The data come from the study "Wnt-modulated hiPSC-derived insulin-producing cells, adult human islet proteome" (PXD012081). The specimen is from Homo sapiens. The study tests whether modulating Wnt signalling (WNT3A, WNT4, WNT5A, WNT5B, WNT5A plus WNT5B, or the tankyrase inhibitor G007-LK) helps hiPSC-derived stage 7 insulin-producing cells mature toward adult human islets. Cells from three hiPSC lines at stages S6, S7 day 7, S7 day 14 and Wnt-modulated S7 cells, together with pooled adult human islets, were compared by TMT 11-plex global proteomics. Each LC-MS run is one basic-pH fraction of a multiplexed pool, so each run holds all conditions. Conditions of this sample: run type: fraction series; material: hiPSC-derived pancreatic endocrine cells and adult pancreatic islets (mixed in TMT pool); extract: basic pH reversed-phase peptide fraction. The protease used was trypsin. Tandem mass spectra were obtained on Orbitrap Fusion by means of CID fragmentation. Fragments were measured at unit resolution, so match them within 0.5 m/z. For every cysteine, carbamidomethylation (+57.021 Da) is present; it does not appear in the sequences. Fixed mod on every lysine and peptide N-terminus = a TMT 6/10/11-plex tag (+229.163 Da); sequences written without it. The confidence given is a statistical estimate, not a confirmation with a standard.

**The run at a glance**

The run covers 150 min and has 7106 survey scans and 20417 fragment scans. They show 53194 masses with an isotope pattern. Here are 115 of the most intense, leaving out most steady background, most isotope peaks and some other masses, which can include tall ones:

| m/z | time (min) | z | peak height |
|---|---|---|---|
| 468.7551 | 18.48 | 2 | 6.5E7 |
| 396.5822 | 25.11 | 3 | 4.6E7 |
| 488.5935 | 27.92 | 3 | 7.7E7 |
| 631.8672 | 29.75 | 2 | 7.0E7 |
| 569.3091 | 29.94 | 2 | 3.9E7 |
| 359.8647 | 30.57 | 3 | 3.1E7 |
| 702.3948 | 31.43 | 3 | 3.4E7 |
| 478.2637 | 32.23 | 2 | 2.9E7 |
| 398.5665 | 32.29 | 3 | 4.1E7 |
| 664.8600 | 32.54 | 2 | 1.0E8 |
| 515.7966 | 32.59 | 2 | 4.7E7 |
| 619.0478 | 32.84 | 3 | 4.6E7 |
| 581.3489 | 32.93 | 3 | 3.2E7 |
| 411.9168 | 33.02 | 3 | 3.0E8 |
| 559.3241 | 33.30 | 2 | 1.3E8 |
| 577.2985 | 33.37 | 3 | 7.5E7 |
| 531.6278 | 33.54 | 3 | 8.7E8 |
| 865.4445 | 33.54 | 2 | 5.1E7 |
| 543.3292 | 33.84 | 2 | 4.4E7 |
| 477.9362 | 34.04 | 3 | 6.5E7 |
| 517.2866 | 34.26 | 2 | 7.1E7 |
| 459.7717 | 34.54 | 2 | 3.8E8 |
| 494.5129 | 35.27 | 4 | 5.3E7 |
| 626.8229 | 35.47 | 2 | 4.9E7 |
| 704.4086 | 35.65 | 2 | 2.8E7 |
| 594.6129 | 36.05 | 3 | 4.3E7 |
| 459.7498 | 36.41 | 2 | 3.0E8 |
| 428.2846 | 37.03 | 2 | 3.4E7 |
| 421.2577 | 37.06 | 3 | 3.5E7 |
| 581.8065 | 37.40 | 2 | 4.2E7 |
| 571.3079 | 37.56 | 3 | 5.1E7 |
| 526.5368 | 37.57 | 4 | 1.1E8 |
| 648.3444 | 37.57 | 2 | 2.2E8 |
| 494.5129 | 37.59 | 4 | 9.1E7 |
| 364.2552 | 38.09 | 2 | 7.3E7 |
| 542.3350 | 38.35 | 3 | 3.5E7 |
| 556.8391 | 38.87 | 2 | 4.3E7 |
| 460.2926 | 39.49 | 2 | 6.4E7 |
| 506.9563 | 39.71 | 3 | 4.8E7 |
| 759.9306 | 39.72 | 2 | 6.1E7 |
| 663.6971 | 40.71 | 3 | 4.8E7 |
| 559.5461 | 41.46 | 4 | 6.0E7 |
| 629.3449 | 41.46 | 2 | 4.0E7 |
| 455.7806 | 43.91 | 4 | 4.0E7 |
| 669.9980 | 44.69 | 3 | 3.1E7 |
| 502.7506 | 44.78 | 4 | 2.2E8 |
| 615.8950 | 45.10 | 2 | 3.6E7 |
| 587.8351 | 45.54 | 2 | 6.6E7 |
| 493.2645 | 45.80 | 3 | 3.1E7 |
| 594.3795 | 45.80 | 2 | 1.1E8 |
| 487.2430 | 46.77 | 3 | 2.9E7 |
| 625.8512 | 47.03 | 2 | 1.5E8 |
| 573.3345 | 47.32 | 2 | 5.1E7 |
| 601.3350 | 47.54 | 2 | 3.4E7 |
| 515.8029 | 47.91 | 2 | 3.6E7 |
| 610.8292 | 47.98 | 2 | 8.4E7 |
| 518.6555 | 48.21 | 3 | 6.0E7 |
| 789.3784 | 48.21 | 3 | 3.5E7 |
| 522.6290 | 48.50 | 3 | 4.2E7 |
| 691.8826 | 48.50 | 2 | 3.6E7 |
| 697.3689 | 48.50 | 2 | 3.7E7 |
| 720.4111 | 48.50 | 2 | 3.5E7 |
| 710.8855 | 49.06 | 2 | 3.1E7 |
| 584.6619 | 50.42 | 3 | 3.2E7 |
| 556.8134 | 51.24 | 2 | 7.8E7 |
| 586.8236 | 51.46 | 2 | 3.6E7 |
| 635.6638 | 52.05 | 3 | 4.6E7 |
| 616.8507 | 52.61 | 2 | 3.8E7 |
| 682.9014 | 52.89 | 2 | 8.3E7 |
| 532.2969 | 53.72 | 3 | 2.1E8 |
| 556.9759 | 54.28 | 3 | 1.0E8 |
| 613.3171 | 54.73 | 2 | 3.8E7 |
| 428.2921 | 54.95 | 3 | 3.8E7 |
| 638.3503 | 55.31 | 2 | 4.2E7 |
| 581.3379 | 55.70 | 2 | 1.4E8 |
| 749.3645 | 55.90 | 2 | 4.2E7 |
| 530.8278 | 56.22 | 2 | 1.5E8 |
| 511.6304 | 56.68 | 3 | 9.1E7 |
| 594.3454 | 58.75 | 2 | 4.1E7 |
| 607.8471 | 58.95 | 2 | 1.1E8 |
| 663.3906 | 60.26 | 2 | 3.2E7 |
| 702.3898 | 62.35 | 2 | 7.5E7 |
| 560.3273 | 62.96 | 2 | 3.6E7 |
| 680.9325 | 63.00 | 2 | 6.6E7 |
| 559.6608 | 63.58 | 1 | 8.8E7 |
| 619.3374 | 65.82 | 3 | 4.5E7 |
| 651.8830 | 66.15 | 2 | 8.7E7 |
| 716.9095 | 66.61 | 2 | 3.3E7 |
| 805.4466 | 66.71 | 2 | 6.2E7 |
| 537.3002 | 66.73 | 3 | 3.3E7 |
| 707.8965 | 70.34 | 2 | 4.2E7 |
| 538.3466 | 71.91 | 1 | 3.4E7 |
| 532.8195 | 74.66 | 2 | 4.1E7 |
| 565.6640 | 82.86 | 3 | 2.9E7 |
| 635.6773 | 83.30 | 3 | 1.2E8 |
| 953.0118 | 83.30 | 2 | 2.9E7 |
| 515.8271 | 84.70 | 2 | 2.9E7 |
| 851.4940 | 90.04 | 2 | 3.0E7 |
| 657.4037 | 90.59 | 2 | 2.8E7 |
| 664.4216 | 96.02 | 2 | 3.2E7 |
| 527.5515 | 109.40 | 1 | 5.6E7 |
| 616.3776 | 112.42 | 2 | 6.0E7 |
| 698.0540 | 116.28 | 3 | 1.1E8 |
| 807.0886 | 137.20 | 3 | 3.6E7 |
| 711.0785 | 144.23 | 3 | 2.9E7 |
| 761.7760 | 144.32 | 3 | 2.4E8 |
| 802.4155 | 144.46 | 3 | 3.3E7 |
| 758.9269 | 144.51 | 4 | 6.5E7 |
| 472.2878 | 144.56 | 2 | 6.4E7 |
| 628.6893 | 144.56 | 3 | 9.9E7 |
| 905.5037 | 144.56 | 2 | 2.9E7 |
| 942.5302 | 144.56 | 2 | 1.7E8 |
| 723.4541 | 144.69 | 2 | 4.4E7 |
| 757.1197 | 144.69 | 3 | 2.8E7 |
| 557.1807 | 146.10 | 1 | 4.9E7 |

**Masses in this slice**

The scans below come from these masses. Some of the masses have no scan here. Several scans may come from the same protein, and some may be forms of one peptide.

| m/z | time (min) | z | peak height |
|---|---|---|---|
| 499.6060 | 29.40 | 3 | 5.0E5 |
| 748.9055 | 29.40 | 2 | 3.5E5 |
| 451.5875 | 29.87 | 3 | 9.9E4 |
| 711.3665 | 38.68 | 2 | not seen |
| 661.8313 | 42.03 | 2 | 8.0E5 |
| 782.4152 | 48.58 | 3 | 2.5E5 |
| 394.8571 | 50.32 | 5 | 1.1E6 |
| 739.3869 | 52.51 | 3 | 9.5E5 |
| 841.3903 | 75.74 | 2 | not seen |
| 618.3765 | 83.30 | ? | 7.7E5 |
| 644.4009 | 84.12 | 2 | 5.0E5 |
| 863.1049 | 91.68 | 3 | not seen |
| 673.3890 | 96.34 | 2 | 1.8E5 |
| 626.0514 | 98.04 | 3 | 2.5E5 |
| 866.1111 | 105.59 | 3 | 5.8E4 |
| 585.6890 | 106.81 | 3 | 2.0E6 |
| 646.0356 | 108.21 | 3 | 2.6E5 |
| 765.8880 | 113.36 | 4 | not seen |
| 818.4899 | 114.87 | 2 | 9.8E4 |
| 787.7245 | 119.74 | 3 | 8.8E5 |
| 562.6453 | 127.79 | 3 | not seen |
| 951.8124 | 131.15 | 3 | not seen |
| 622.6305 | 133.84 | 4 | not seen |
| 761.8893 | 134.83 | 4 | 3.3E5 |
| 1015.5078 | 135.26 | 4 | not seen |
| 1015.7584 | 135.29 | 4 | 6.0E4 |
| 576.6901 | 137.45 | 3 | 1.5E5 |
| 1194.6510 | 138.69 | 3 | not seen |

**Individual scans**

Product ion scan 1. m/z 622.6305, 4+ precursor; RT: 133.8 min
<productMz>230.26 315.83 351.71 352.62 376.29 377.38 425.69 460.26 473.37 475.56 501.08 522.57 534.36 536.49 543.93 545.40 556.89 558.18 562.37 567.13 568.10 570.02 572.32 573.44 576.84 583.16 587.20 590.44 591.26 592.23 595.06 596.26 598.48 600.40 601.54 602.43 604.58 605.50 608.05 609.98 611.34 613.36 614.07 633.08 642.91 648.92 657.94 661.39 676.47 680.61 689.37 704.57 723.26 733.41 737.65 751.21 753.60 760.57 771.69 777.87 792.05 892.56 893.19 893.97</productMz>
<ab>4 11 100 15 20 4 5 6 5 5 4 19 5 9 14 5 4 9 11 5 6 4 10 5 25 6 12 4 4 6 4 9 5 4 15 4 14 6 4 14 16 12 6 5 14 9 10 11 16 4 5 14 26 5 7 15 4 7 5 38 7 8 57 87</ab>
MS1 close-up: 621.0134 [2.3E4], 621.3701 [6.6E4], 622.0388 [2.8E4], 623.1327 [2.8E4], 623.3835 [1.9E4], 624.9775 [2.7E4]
Candidate: KDPEDVKEVVVWK
How sure: 99%
Also possible: none
Labelled peaks: b2++ 351.71; y11++ 893.97; y8++ 723.26; b9+++ 576.84; y1 376.29; b5++ 522.57; b10+++ 609.98; b8+++ 543.93; b11+++ 642.91; y2 562.37; y3 661.39; b6++ 572.32; y11+++ 596.26; y4 760.57; y1 M+1 377.38

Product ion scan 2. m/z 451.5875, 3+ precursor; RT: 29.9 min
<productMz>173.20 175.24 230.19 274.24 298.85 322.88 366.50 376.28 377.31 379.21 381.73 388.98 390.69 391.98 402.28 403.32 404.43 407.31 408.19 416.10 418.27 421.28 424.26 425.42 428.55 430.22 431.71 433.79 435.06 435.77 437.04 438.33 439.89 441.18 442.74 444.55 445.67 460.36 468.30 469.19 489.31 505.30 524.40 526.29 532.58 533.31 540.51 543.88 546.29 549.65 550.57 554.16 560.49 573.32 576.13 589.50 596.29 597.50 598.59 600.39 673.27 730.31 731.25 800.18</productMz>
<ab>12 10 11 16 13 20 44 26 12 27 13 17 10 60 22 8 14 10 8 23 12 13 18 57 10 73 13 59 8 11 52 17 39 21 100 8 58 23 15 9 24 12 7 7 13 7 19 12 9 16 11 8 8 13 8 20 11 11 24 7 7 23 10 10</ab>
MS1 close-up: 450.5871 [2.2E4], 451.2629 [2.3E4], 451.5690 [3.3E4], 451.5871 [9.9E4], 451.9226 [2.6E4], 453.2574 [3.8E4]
Candidate: THAGPSLGEVR
How sure: 98%
Also possible: none
Labelled peaks: precursor-H2O+++ 445.67; y7++ 379.21; y4 460.36; b9++ 540.51; y2 274.24; b2 468.30; b4++ 298.85; y5 573.32; b4 596.29; y1 175.24; b6++ 390.69

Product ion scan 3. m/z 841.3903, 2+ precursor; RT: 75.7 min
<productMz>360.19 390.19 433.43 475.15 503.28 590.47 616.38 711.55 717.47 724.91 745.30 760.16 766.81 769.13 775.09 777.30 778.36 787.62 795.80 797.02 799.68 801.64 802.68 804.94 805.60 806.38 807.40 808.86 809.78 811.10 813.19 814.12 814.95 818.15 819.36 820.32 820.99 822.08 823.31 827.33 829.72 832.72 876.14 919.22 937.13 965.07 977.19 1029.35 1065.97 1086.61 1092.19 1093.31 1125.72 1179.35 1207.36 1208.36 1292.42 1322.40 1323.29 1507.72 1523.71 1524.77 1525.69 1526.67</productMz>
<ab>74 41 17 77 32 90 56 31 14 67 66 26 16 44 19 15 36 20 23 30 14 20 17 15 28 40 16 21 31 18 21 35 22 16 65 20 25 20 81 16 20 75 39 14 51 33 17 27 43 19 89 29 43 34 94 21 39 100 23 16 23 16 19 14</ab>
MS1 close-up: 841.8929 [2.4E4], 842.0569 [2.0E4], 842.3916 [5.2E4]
Candidate: CLLEMTDDDANR
How sure: 99%
Also possible: none
Labelled peaks: b9 1322.40; b8 1207.36; y10++ or y5 590.47; y4 or a2 475.15; y3 360.19; b4 745.30; b3 616.38; y8 937.13; b1 390.19; y7 806.38; b5 876.14; y11 1292.42; y10 1179.35; b2 503.28; b9 M+1 1323.29; b8 M+1 1208.36; b6 977.19; b11 1507.72; y7 M+1 807.40; y8-H2O 919.22

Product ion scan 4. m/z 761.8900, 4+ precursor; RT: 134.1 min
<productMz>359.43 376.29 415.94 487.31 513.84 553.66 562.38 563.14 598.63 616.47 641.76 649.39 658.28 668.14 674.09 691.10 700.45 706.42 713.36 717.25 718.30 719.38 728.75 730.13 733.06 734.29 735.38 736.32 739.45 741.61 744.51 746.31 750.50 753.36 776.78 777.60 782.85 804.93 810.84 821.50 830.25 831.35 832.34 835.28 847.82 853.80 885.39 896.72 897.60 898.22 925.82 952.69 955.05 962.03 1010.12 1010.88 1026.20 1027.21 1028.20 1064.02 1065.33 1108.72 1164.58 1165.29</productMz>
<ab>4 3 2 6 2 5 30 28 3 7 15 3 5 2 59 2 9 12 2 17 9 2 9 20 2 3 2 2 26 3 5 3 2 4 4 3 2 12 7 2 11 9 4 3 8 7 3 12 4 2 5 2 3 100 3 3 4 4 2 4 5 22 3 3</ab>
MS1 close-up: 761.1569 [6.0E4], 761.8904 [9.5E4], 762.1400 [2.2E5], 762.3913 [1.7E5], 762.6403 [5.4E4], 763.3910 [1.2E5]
Candidate: IQIPEEYEGHHVMEPPVITEQSPR
How sure: 99%
Also possible: none
Labelled peaks: b15+++ 674.09; y10++ 562.38; b17+++ 739.45; y6 717.25; b14+++ 641.76; b16+++ 706.42; y7 830.25; y6 M+1 718.30; y6-NH3 or b16-H2O+++ 700.45; y4 487.31; b15++ 1010.12

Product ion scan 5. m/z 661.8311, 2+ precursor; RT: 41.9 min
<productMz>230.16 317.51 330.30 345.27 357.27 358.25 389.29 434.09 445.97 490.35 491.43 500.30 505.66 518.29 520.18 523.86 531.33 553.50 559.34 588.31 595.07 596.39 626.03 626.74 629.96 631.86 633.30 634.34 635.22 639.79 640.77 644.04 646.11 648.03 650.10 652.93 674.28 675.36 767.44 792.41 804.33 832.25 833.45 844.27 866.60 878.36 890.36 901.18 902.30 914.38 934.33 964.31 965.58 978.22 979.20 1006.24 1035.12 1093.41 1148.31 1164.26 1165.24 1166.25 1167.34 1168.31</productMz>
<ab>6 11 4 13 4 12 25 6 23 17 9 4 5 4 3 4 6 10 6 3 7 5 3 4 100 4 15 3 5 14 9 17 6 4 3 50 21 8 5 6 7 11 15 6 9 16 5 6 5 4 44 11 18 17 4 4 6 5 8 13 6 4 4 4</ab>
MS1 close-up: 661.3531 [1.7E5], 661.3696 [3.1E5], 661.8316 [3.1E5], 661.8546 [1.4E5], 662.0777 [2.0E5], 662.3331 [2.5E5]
Candidate: DWGSGSDTLR
How sure: 99%
Also possible: none
Labelled peaks: precursor-H2O++ 652.93; b7 934.33; y3 389.29; y9 978.22; b1 345.27; b9 1148.31; y8 792.41; b2 531.33; y9 M+1 979.20; b3 588.31

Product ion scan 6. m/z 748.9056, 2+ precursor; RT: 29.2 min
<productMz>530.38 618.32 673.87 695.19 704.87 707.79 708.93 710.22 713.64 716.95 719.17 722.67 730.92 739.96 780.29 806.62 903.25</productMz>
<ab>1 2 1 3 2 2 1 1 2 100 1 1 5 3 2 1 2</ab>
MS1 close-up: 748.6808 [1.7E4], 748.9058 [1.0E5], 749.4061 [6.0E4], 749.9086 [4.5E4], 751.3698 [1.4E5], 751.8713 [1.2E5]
Candidate: ASTEVGEM(ox)AK
How sure: 90%
Also possible: none
Labelled peaks: b5 716.95; precursor-H2O++ 739.96; b4 618.32

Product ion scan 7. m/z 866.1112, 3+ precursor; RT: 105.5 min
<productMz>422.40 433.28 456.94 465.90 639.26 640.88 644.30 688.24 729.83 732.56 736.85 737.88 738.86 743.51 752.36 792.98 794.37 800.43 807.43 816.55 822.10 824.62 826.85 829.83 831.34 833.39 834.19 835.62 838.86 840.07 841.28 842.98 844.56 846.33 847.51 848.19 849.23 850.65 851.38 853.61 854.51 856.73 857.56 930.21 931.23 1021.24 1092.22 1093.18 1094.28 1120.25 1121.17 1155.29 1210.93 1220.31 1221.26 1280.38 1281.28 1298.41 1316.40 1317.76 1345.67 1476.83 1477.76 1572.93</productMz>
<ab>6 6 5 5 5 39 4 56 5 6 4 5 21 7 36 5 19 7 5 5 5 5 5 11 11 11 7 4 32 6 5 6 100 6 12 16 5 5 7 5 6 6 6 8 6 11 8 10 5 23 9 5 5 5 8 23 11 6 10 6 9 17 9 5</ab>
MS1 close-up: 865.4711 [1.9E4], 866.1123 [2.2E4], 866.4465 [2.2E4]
Candidate: SVNTTECVPVPSSEHVAEIVGR
How sure: 90%
Also possible: none
Labelled peaks: y12++ 640.88; y12 1280.38; b8 1120.25; y14++ 738.86; b13++ 794.37; y12 M+1 1281.28; b7 1021.24; b10 1316.40; b8 M+1 1121.17; a8 1092.22; b10-H2O 1298.41; y6 644.30

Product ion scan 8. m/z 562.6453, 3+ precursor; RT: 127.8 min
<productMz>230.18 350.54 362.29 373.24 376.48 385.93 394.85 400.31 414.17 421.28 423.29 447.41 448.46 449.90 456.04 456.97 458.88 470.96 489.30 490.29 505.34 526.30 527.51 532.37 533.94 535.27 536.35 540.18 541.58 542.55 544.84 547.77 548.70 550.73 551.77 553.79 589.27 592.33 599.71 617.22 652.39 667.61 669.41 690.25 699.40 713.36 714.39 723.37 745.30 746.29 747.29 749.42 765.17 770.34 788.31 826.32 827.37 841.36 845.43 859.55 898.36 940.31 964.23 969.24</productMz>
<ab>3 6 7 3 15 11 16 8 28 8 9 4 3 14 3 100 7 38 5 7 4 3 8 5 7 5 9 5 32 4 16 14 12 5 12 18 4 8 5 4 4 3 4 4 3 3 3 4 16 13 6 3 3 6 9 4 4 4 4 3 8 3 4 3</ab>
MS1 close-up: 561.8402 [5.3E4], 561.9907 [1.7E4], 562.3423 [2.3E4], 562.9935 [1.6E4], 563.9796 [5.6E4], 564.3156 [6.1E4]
Candidate: LQDLAAGPVGSLCR
How sure: 99%
Also possible: none
Labelled peaks: b2 470.96; y11-H2O++ 541.58; y8-H2O++ 414.17; y7++ 394.85; b7++ or y9-H2O++ 449.90; b9++ 547.77; y7 788.31; y8++ 423.29; y5 592.33; b6++ 421.28; y9++ 458.88; y11++ 550.73; y4 535.27; b6 841.36; y8 845.43; b4 699.40

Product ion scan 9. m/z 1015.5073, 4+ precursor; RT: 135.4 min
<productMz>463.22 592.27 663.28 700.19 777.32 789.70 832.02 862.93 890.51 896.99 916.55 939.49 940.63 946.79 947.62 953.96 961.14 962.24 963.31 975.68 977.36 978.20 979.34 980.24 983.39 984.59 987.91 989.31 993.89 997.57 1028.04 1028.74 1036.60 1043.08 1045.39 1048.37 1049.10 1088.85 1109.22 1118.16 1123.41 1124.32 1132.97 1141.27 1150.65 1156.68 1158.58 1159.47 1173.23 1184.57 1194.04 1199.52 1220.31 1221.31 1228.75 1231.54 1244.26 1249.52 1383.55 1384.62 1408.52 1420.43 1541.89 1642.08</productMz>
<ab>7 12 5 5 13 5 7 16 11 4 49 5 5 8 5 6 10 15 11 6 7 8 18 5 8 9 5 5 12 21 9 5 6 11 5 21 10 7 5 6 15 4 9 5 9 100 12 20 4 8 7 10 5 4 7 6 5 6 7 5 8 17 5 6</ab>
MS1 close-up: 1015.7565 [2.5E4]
Candidate: VEQNSEPCAGSSSESDLQTVFKNESLNAESK
How sure: 99%
Also possible: none
Labelled peaks: b28+++ or b8-NH3 1156.68; b6 916.55; b20-H2O++ or b20-NH3++ 1159.47; b22++ 1420.43; y11++ 862.93; y5 777.32; y28+++ 1158.58; y3 592.27; y6 890.51; y22++ 1408.52; y17++ 1184.57; y2 463.22; y7 977.36; b26++ 1642.08; b24++ 1541.89; y4 663.28; b4 700.19; y16++ 1141.27

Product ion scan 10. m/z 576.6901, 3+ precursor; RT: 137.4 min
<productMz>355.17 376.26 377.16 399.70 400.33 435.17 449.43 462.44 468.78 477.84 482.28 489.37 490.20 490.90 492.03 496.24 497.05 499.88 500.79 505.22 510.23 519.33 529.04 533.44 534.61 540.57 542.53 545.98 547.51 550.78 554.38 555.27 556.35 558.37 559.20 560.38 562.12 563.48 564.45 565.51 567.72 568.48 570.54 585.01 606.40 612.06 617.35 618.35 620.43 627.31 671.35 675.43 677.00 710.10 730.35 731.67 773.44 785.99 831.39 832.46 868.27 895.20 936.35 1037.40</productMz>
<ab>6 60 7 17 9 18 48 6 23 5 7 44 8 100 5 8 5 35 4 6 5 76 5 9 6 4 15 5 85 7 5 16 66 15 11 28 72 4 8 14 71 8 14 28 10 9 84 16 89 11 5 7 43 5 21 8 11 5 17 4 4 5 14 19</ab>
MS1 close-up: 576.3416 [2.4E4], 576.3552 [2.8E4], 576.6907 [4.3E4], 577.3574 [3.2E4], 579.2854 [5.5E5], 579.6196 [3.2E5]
Candidate: FLHGNVTLGALK
How sure: 99%
Also possible: none
Labelled peaks: b7-H2O++ 490.90; b8-H2O++ 547.51; y4 617.35; b8++ 556.35; y1 376.26; b6++ 449.43; y2 489.37; b11++ 677.00; b7++ 499.88; b9++ 585.01; y3 560.38; y5 730.35; y6 831.39; b5++ 399.70; y4 M+1 618.35; b3 627.31; y6 M+1 832.46

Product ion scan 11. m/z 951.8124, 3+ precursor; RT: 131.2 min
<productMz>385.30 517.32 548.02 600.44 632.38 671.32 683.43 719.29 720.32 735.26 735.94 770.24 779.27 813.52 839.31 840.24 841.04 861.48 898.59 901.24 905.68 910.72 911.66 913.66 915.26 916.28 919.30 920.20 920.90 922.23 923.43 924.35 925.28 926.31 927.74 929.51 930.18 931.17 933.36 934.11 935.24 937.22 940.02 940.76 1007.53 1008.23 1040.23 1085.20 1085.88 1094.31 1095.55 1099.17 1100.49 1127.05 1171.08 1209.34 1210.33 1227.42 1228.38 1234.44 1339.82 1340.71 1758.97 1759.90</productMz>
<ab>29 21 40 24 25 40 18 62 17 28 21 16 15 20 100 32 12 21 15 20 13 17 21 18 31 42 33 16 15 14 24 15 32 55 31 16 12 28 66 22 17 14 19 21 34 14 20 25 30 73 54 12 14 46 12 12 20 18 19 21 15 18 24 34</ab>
Candidate: STVDSPPWQLESSDPASPAASQPLR as its M+1 isotope
How sure: 90%
Also possible: none
Labelled peaks: y8 839.31; y11 1094.31; b5 719.29; y9 926.31; b20++ 1127.05; y11++ 548.02; y6 671.32; b17++ 1007.53; b15-H2O++ 919.30; y8 M+1 840.24; y3 385.30; b4 632.38; b14 1758.97; y5 600.44; b22++ 1234.44; b3 517.32; y16++ or b13-H2O++ 813.52; b10 1340.71; b9 1227.42; y14-H2O++ 683.43; b5 M+1 720.32; b24++ 1339.82; b12++ 779.27

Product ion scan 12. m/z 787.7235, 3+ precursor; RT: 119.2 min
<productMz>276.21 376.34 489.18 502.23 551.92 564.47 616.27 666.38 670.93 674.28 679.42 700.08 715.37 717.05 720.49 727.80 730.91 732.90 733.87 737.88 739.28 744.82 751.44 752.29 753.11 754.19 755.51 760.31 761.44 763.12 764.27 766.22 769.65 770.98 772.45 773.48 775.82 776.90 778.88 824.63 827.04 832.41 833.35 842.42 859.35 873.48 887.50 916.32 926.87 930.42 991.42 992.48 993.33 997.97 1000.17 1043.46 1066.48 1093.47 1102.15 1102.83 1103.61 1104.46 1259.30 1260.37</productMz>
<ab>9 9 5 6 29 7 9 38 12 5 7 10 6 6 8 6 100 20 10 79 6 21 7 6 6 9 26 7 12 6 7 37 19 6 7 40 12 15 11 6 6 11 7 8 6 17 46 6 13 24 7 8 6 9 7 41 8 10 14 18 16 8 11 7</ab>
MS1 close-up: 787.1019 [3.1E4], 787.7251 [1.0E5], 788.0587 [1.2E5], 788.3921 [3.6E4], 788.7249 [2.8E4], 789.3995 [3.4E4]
Candidate: FMYTDWADKENPETR
How sure: 99%
Also possible: none
Labelled peaks: y10++ 737.88; b5 887.50; b13++ 1043.46; y7++ 551.92; b11++ 930.42; b10++ 873.48; y7 1102.15; b3 670.93; b8 1259.30; y5 616.27; b4-H2O 754.19; b8 M+1 1260.37; y4 502.23

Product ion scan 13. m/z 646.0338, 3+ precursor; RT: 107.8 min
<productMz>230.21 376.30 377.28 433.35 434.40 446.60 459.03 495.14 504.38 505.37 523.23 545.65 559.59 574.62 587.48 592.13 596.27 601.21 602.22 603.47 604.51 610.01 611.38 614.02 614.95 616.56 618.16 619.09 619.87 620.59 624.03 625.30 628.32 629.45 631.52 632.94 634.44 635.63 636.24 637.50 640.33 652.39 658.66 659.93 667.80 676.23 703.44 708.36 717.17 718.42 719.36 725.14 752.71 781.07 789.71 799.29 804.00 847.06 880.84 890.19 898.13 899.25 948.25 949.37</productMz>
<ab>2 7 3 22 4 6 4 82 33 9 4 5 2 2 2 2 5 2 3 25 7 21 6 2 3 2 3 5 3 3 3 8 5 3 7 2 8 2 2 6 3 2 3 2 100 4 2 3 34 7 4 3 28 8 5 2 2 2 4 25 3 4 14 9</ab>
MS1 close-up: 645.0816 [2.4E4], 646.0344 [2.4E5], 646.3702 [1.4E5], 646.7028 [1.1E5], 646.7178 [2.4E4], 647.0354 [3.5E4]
Candidate: RLGIFGDTEDVAGK
How sure: 99%
Also possible: none
Labelled peaks: b10++ 667.80; b7++ 495.14; b11++ 717.17; y3 504.38; b12++ 752.71; y4 603.47; y2 433.35; b9++ 610.01; y3 M+1 505.37; y10-H2O++ 625.30; y10++ 634.44; b13++ 781.07; y5 718.42; y1 376.30; y4 M+1 604.51; y2 M+1 434.40

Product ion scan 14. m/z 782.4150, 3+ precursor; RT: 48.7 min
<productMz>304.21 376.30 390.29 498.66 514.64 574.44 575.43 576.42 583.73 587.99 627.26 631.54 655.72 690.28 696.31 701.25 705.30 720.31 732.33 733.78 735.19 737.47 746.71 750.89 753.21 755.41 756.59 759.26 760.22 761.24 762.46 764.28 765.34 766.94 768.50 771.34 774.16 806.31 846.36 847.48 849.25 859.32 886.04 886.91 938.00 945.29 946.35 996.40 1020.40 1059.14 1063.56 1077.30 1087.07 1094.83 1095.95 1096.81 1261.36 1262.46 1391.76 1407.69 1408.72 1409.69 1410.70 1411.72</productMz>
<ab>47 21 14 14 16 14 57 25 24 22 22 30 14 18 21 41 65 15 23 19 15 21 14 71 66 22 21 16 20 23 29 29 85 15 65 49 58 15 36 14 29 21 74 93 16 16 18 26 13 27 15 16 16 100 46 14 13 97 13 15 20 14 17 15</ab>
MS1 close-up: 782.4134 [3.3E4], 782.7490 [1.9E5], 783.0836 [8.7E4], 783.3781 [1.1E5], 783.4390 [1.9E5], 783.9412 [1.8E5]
Candidate: SQCLQVPEREAQDAQK
How sure: 90%
Also possible: none
Labelled peaks: b13++ 886.04; y11++ 750.89; y3 575.43; y10++ 701.25; b5 846.36; b11++ 764.28; y3 M+1 576.42; y8++ 587.99; b11-H2O++ 755.41; y1 376.30; y4 690.28; b5 M+1 847.48

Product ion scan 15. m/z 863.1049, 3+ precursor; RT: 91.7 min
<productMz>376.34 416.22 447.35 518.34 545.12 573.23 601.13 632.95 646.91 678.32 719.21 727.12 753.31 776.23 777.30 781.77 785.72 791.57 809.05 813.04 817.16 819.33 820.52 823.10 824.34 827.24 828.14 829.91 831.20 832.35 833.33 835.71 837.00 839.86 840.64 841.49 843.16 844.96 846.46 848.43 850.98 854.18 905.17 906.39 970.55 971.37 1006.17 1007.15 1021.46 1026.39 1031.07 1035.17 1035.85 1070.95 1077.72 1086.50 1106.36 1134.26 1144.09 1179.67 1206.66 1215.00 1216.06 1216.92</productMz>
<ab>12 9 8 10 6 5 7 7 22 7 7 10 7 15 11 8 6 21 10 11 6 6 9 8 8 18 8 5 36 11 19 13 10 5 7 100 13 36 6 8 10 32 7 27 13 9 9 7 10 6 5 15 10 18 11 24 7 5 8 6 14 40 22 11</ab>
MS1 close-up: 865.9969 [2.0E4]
Candidate: ADEKWGFCETEEEAAK
How sure: 99%
Also possible: none
Labelled peaks: b10++ 841.49; b11++ 906.39; y14++ 1086.50; b7++ 646.91; b9++ 791.57; b14++ 1070.95; y5 776.23; y12++ 843.16; y1 376.34; y3 518.34; b8++ 727.12; b13++ 1035.85; b2 416.22; y7 1006.17; y2 447.35; y15++ 1144.09; b15++ 1106.36; y6 905.17; y7 M+1 1007.15; b13-H2O++ 1026.39; b3 545.12; b6++ 573.23

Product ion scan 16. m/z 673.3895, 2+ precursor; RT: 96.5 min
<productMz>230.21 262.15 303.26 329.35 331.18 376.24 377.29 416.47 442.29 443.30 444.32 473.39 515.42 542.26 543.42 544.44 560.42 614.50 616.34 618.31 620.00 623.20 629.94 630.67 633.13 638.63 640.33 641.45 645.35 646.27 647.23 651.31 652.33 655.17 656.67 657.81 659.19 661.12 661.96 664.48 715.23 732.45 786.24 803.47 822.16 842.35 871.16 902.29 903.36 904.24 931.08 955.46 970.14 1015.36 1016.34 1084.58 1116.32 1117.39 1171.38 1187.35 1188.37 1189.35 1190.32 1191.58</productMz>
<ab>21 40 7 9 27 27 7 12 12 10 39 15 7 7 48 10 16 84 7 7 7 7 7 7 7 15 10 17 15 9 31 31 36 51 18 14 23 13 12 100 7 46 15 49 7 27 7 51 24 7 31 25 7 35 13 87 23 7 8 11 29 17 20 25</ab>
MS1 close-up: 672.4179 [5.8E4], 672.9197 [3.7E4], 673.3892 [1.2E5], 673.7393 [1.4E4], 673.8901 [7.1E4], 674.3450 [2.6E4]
Candidate: TIVAPMLESR
How sure: 99%
Also possible: none
Labelled peaks: precursor-H2O++ 664.48; b8 1084.58; b4 614.50; y8 902.29; y7 803.47; b3 543.42; y6 732.45; y2 262.15; b2 444.32; y9 1015.36; b1 331.18; b6 842.35; b7 955.46; y8 M+1 903.36; y9 M+1 1016.34; a2 416.47; b3 M+1 544.44; y5-NH3 618.31; a1 303.26; a3 515.42; y6-NH3 715.23

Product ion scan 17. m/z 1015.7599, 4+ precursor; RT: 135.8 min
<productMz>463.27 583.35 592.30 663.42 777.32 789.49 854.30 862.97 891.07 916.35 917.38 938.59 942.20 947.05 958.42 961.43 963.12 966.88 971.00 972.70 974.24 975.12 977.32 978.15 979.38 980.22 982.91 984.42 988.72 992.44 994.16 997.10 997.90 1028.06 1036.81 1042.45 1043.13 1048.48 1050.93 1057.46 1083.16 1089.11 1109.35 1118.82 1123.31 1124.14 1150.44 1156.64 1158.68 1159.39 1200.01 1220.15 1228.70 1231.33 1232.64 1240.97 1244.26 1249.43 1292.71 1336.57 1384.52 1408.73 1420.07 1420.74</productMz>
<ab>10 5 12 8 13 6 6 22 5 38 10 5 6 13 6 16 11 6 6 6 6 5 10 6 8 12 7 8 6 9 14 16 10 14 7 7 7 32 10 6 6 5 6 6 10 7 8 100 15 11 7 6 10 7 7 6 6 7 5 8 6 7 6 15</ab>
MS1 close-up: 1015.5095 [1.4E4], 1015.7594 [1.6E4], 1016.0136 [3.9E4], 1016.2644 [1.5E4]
Candidate: VEQNSEPCAGSSSESDLQTVFKNESLNAESK as its M+1 isotope
How sure: 95%
Also possible: none
Labelled peaks: b6 916.35; y25+++ 1048.48; y11++ 862.97; y5 777.32; y3 592.30; b20-H2O++ or b20-NH3++ 1159.39; y13++ or y23+++ 963.12; y2 463.27; y7 977.32; b6 M+1 917.38; y20++ 1336.57; y4 663.42; y10++ 789.49; b22++ 1420.07; y7 M+1 978.15; y19++ 1292.71

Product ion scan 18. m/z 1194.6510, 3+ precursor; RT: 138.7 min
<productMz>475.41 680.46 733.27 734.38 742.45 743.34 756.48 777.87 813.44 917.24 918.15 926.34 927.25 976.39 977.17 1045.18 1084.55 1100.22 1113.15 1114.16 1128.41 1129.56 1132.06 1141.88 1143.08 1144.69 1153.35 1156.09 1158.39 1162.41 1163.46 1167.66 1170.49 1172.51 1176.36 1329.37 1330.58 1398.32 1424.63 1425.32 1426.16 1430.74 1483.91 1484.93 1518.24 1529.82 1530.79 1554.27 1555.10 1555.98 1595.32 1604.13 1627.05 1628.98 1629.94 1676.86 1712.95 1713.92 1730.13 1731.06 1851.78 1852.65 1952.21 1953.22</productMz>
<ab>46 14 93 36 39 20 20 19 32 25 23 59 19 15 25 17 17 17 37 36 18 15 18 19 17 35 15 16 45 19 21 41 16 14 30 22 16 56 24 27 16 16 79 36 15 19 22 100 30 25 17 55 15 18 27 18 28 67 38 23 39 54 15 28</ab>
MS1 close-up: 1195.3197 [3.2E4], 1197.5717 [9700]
Candidate: YGPGEPSPVSETVVTPEAAPEKNPVDVK as its M+1 isotope
How sure: 99%
Also possible: none
Labelled peaks: b26++ 1554.27; b5 733.27; y9 1483.91; b23++ 1398.32; y13 M+1 1852.65; y2 475.41; y9++ 742.45; y13 1851.78; b15 1730.13; b5 M+1 734.38; y9 M+1 1484.93; y14 1953.22; y14++ 977.17; y23++ 1424.63; b15 M+1 1731.06; b13 M+1 1530.79; b13 1529.82; b14 1628.98; b12 1430.74; y25++ 1518.24

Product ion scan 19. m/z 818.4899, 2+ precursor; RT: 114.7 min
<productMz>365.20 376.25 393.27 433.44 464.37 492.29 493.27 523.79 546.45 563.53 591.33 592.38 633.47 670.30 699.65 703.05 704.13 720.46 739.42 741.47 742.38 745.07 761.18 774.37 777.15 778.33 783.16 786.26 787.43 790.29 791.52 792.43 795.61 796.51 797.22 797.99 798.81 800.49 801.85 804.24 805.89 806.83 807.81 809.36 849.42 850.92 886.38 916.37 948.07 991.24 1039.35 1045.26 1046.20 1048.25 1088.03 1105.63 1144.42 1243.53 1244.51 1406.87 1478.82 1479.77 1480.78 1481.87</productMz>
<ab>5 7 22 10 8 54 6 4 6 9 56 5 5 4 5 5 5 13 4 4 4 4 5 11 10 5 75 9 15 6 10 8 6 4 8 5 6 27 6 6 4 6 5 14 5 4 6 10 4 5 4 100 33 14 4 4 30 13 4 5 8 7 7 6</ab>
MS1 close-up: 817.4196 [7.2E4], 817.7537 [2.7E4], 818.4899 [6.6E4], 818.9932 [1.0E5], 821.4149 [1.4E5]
Candidate: YVVPVESSLGK
How sure: 99%
Also possible: none
Labelled peaks: y8 1045.26; b3 591.33; b2 492.29; y8 M+1 1046.20; y9 1144.42; b1 393.27; b5 787.43; precursor-H2O++ 809.36; y10 1243.53; y5 720.46; b6 916.37; y2 433.44; a3 563.53; a2 464.37; y1 376.25; y3 546.45; b2 M+1 493.27; y6 849.42; y4 633.47; a1 365.20; b3 M+1 592.38; b4-H2O 670.30; y10 M+1 1244.51

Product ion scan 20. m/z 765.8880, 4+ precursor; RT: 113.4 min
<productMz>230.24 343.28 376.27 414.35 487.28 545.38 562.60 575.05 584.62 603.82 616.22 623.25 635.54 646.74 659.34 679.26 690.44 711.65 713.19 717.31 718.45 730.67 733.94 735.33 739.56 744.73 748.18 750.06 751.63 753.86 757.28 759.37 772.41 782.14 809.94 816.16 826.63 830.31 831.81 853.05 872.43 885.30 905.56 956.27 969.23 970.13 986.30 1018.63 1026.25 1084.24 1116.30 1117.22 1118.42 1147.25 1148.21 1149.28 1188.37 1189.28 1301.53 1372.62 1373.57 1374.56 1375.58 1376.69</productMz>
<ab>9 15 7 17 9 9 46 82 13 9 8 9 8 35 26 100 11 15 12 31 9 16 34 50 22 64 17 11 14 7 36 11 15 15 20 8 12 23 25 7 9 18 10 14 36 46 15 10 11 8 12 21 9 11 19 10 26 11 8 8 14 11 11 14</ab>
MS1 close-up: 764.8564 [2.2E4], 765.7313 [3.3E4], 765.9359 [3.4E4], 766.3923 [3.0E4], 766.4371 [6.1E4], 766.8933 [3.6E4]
Against scan 4, this peptide measures about 15.99 Da heavier. Shared peaks include scan 4's y4, y6, y7 and y10++. Shifted by that mass, divided by the ion's charge: that scan's b14+++ to 646.74, b15+++ to 679.26, b16+++ to 711.65, b17+++ to 744.73.
Candidate: IQIPEEYEGHHVM(ox)EPPVITEQSPR
How sure: 90%
Also possible: IQIP(ox)EEYEGHHVMEPPVITEQSPR, 5%
Labelled peaks for the leading candidate: b15+++ 679.26; b17+++ 744.73; y10++ 562.60; b14++ 969.23; b14+++ 646.74; y6 717.31; b12++ 831.81; y7 830.31; y19-H2O++ 1117.22; b16+++ 711.65; b11++ or b18+++ 782.14; b1 343.28; b17++ 1116.30; y21+++ 826.63; y13++ 750.06; y4 487.28; b13+++ 603.82; y6 M+1 718.45; y5 616.22

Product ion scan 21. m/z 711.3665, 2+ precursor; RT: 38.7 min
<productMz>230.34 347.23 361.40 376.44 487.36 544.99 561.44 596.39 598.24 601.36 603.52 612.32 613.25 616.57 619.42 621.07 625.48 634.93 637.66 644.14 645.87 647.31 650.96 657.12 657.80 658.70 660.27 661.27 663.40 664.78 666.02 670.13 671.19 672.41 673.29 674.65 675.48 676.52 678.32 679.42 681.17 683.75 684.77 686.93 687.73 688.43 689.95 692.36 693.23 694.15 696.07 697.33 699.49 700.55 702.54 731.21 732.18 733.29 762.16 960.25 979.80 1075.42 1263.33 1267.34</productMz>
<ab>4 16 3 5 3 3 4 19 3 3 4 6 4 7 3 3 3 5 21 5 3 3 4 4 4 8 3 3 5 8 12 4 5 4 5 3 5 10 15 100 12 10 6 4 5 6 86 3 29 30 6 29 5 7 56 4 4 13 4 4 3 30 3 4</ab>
Candidate: MVTGDNIN(deam)TAR
How sure: 30%
Also possible: something unlisted, 70%
Labelled peaks: precursor-H2O++ 702.54; b8 1075.42; y3 347.23; b5 733.29; y6-H2O 671.19; b3 561.44

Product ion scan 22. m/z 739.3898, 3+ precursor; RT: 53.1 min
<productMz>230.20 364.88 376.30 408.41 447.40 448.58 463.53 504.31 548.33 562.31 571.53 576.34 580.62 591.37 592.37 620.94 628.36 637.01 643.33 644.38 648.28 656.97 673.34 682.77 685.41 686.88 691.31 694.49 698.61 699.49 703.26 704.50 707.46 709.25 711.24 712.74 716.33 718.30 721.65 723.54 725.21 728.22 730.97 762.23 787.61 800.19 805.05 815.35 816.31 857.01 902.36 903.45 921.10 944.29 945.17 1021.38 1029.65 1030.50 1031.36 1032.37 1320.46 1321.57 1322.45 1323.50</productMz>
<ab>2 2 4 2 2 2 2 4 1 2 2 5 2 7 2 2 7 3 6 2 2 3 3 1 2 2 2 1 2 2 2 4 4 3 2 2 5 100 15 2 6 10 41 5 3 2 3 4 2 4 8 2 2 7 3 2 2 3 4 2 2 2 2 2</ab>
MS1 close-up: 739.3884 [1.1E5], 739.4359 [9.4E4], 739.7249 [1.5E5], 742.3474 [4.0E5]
Candidate: ALGGDVSDQSLESHSQK
How sure: 99%
Also possible: none
Labelled peaks: y4 728.22; y15++ 902.36; y3 591.37; b5 643.33; y5 815.35; y1 376.30; y2 504.31; b15++ 857.01; y12++ 787.61; y3 M+1 592.37; b16++ 921.10; y5++ 408.41; b5 M+1 644.38; y5 M+1 816.31

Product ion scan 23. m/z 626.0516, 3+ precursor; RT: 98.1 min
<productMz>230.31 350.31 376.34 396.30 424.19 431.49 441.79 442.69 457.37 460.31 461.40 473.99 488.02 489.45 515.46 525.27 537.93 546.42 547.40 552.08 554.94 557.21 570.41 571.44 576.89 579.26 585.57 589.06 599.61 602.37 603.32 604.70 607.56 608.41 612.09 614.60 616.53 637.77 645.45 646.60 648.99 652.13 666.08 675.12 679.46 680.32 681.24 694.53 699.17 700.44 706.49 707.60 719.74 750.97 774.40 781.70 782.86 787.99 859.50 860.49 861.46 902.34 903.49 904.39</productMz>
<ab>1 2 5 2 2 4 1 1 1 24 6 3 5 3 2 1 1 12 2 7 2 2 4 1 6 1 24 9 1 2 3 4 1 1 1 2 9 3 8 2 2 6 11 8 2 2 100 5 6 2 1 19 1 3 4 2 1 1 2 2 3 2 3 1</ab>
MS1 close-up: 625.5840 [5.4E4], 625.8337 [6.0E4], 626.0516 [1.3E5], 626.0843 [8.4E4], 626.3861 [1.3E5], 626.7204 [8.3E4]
Candidate: QVIHPGLQEVGLK
How sure: 99%
Also possible: none
Labelled peaks: y9++ 585.57; b4 707.60; y3 546.42; b10++ 666.08; b9++ 616.53; y4 645.45; b8++ 552.08; b11++ 694.53; y1 376.34; b7++ 488.02; b6++ 431.49; b3 570.41; y2 489.45; b6 861.46; y3 M+1 547.40; y4 M+1 646.60; a4 679.46; b3 M+1 571.44

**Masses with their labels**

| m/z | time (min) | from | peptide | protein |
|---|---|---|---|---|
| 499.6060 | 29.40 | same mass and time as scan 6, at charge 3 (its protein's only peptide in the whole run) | ASTEVGEM(ox)AK | AK4 (rests on one peptide) |
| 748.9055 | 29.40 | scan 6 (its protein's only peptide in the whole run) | ASTEVGEM(ox)AK | AK4 (rests on one peptide) |
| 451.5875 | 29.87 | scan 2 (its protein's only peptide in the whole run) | THAGPSLGEVR | PDCD7 (rests on one peptide) |
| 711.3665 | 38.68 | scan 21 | MVTGDNIN(deam)TAR (only a guess) | ATP2B1 (or a close relative), if the peptide is right |
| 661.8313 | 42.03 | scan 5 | DWGSGSDTLR | ATP2A3 |
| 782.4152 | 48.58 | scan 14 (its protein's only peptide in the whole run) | SQCLQVPEREAQDAQK | PDCD2L (rests on one peptide) |
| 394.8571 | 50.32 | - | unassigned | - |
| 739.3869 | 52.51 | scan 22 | ALGGDVSDQSLESHSQK | GPATCH8 |
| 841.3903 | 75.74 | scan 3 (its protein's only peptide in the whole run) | CLLEMTDDDANR | FOCAD (rests on one peptide) |
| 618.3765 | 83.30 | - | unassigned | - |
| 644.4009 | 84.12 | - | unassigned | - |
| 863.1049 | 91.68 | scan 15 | ADEKWGFCETEEEAAK | SEL1L |
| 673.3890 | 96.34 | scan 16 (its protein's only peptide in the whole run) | TIVAPMLESR | COLGALT2 (rests on one peptide) |
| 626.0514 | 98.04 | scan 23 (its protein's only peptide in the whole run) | QVIHPGLQEVGLK | MGA (rests on one peptide) |
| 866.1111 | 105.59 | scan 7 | SVNTTECVPVPSSEHVAEIVGR | MEX3C |
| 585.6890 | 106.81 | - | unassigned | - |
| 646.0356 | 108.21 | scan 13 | RLGIFGDTEDVAGK | ATP2A3 |
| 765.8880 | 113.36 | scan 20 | IQIPEEYEGHHVM(ox)EPPVITEQSPR (site uncertain) | L1CAM |
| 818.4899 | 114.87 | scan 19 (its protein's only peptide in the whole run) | YVVPVESSLGK | APAF1 (rests on one peptide) |
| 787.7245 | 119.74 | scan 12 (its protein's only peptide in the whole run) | FMYTDWADKENPETR | NLGN4X (or a close relative) (rests on one peptide) |
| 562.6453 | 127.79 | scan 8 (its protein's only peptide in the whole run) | LQDLAAGPVGSLCR | NCBP2AS2 (rests on one peptide) |
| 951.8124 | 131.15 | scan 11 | STVDSPPWQLESSDPASPAASQPLR as its M+1 isotope | CCDC88C |
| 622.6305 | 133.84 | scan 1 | KDPEDVKEVVVWK | SNX15 |
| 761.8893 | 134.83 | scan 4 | IQIPEEYEGHHVMEPPVITEQSPR | L1CAM |
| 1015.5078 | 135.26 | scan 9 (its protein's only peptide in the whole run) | VEQNSEPCAGSSSESDLQTVFKNESLNAESK | UBR7 (rests on one peptide) |
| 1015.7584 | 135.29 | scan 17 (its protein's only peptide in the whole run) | VEQNSEPCAGSSSESDLQTVFKNESLNAESK as its M+1 isotope | UBR7 (rests on one peptide) |
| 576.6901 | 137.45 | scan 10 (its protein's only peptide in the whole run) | FLHGNVTLGALK | UBL3 (rests on one peptide) |
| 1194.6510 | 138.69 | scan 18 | YGPGEPSPVSETVVTPEAAPEKNPVDVK as its M+1 isotope | L1CAM |

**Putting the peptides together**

- Scans 4, 18 and 20: 2 peptides of Neural cell adhesion molecule L1 (L1CAM, P32004). These scans cover residues 20-43 and 695-722 of its 1257 residues.
- Scans 5 and 13: 2 peptides of Sarcoplasmic/endoplasmic reticulum calcium ATPase 3 (ATP2A3, Q93084). These scans cover residues 551-560 and 638-651 of its 999 residues.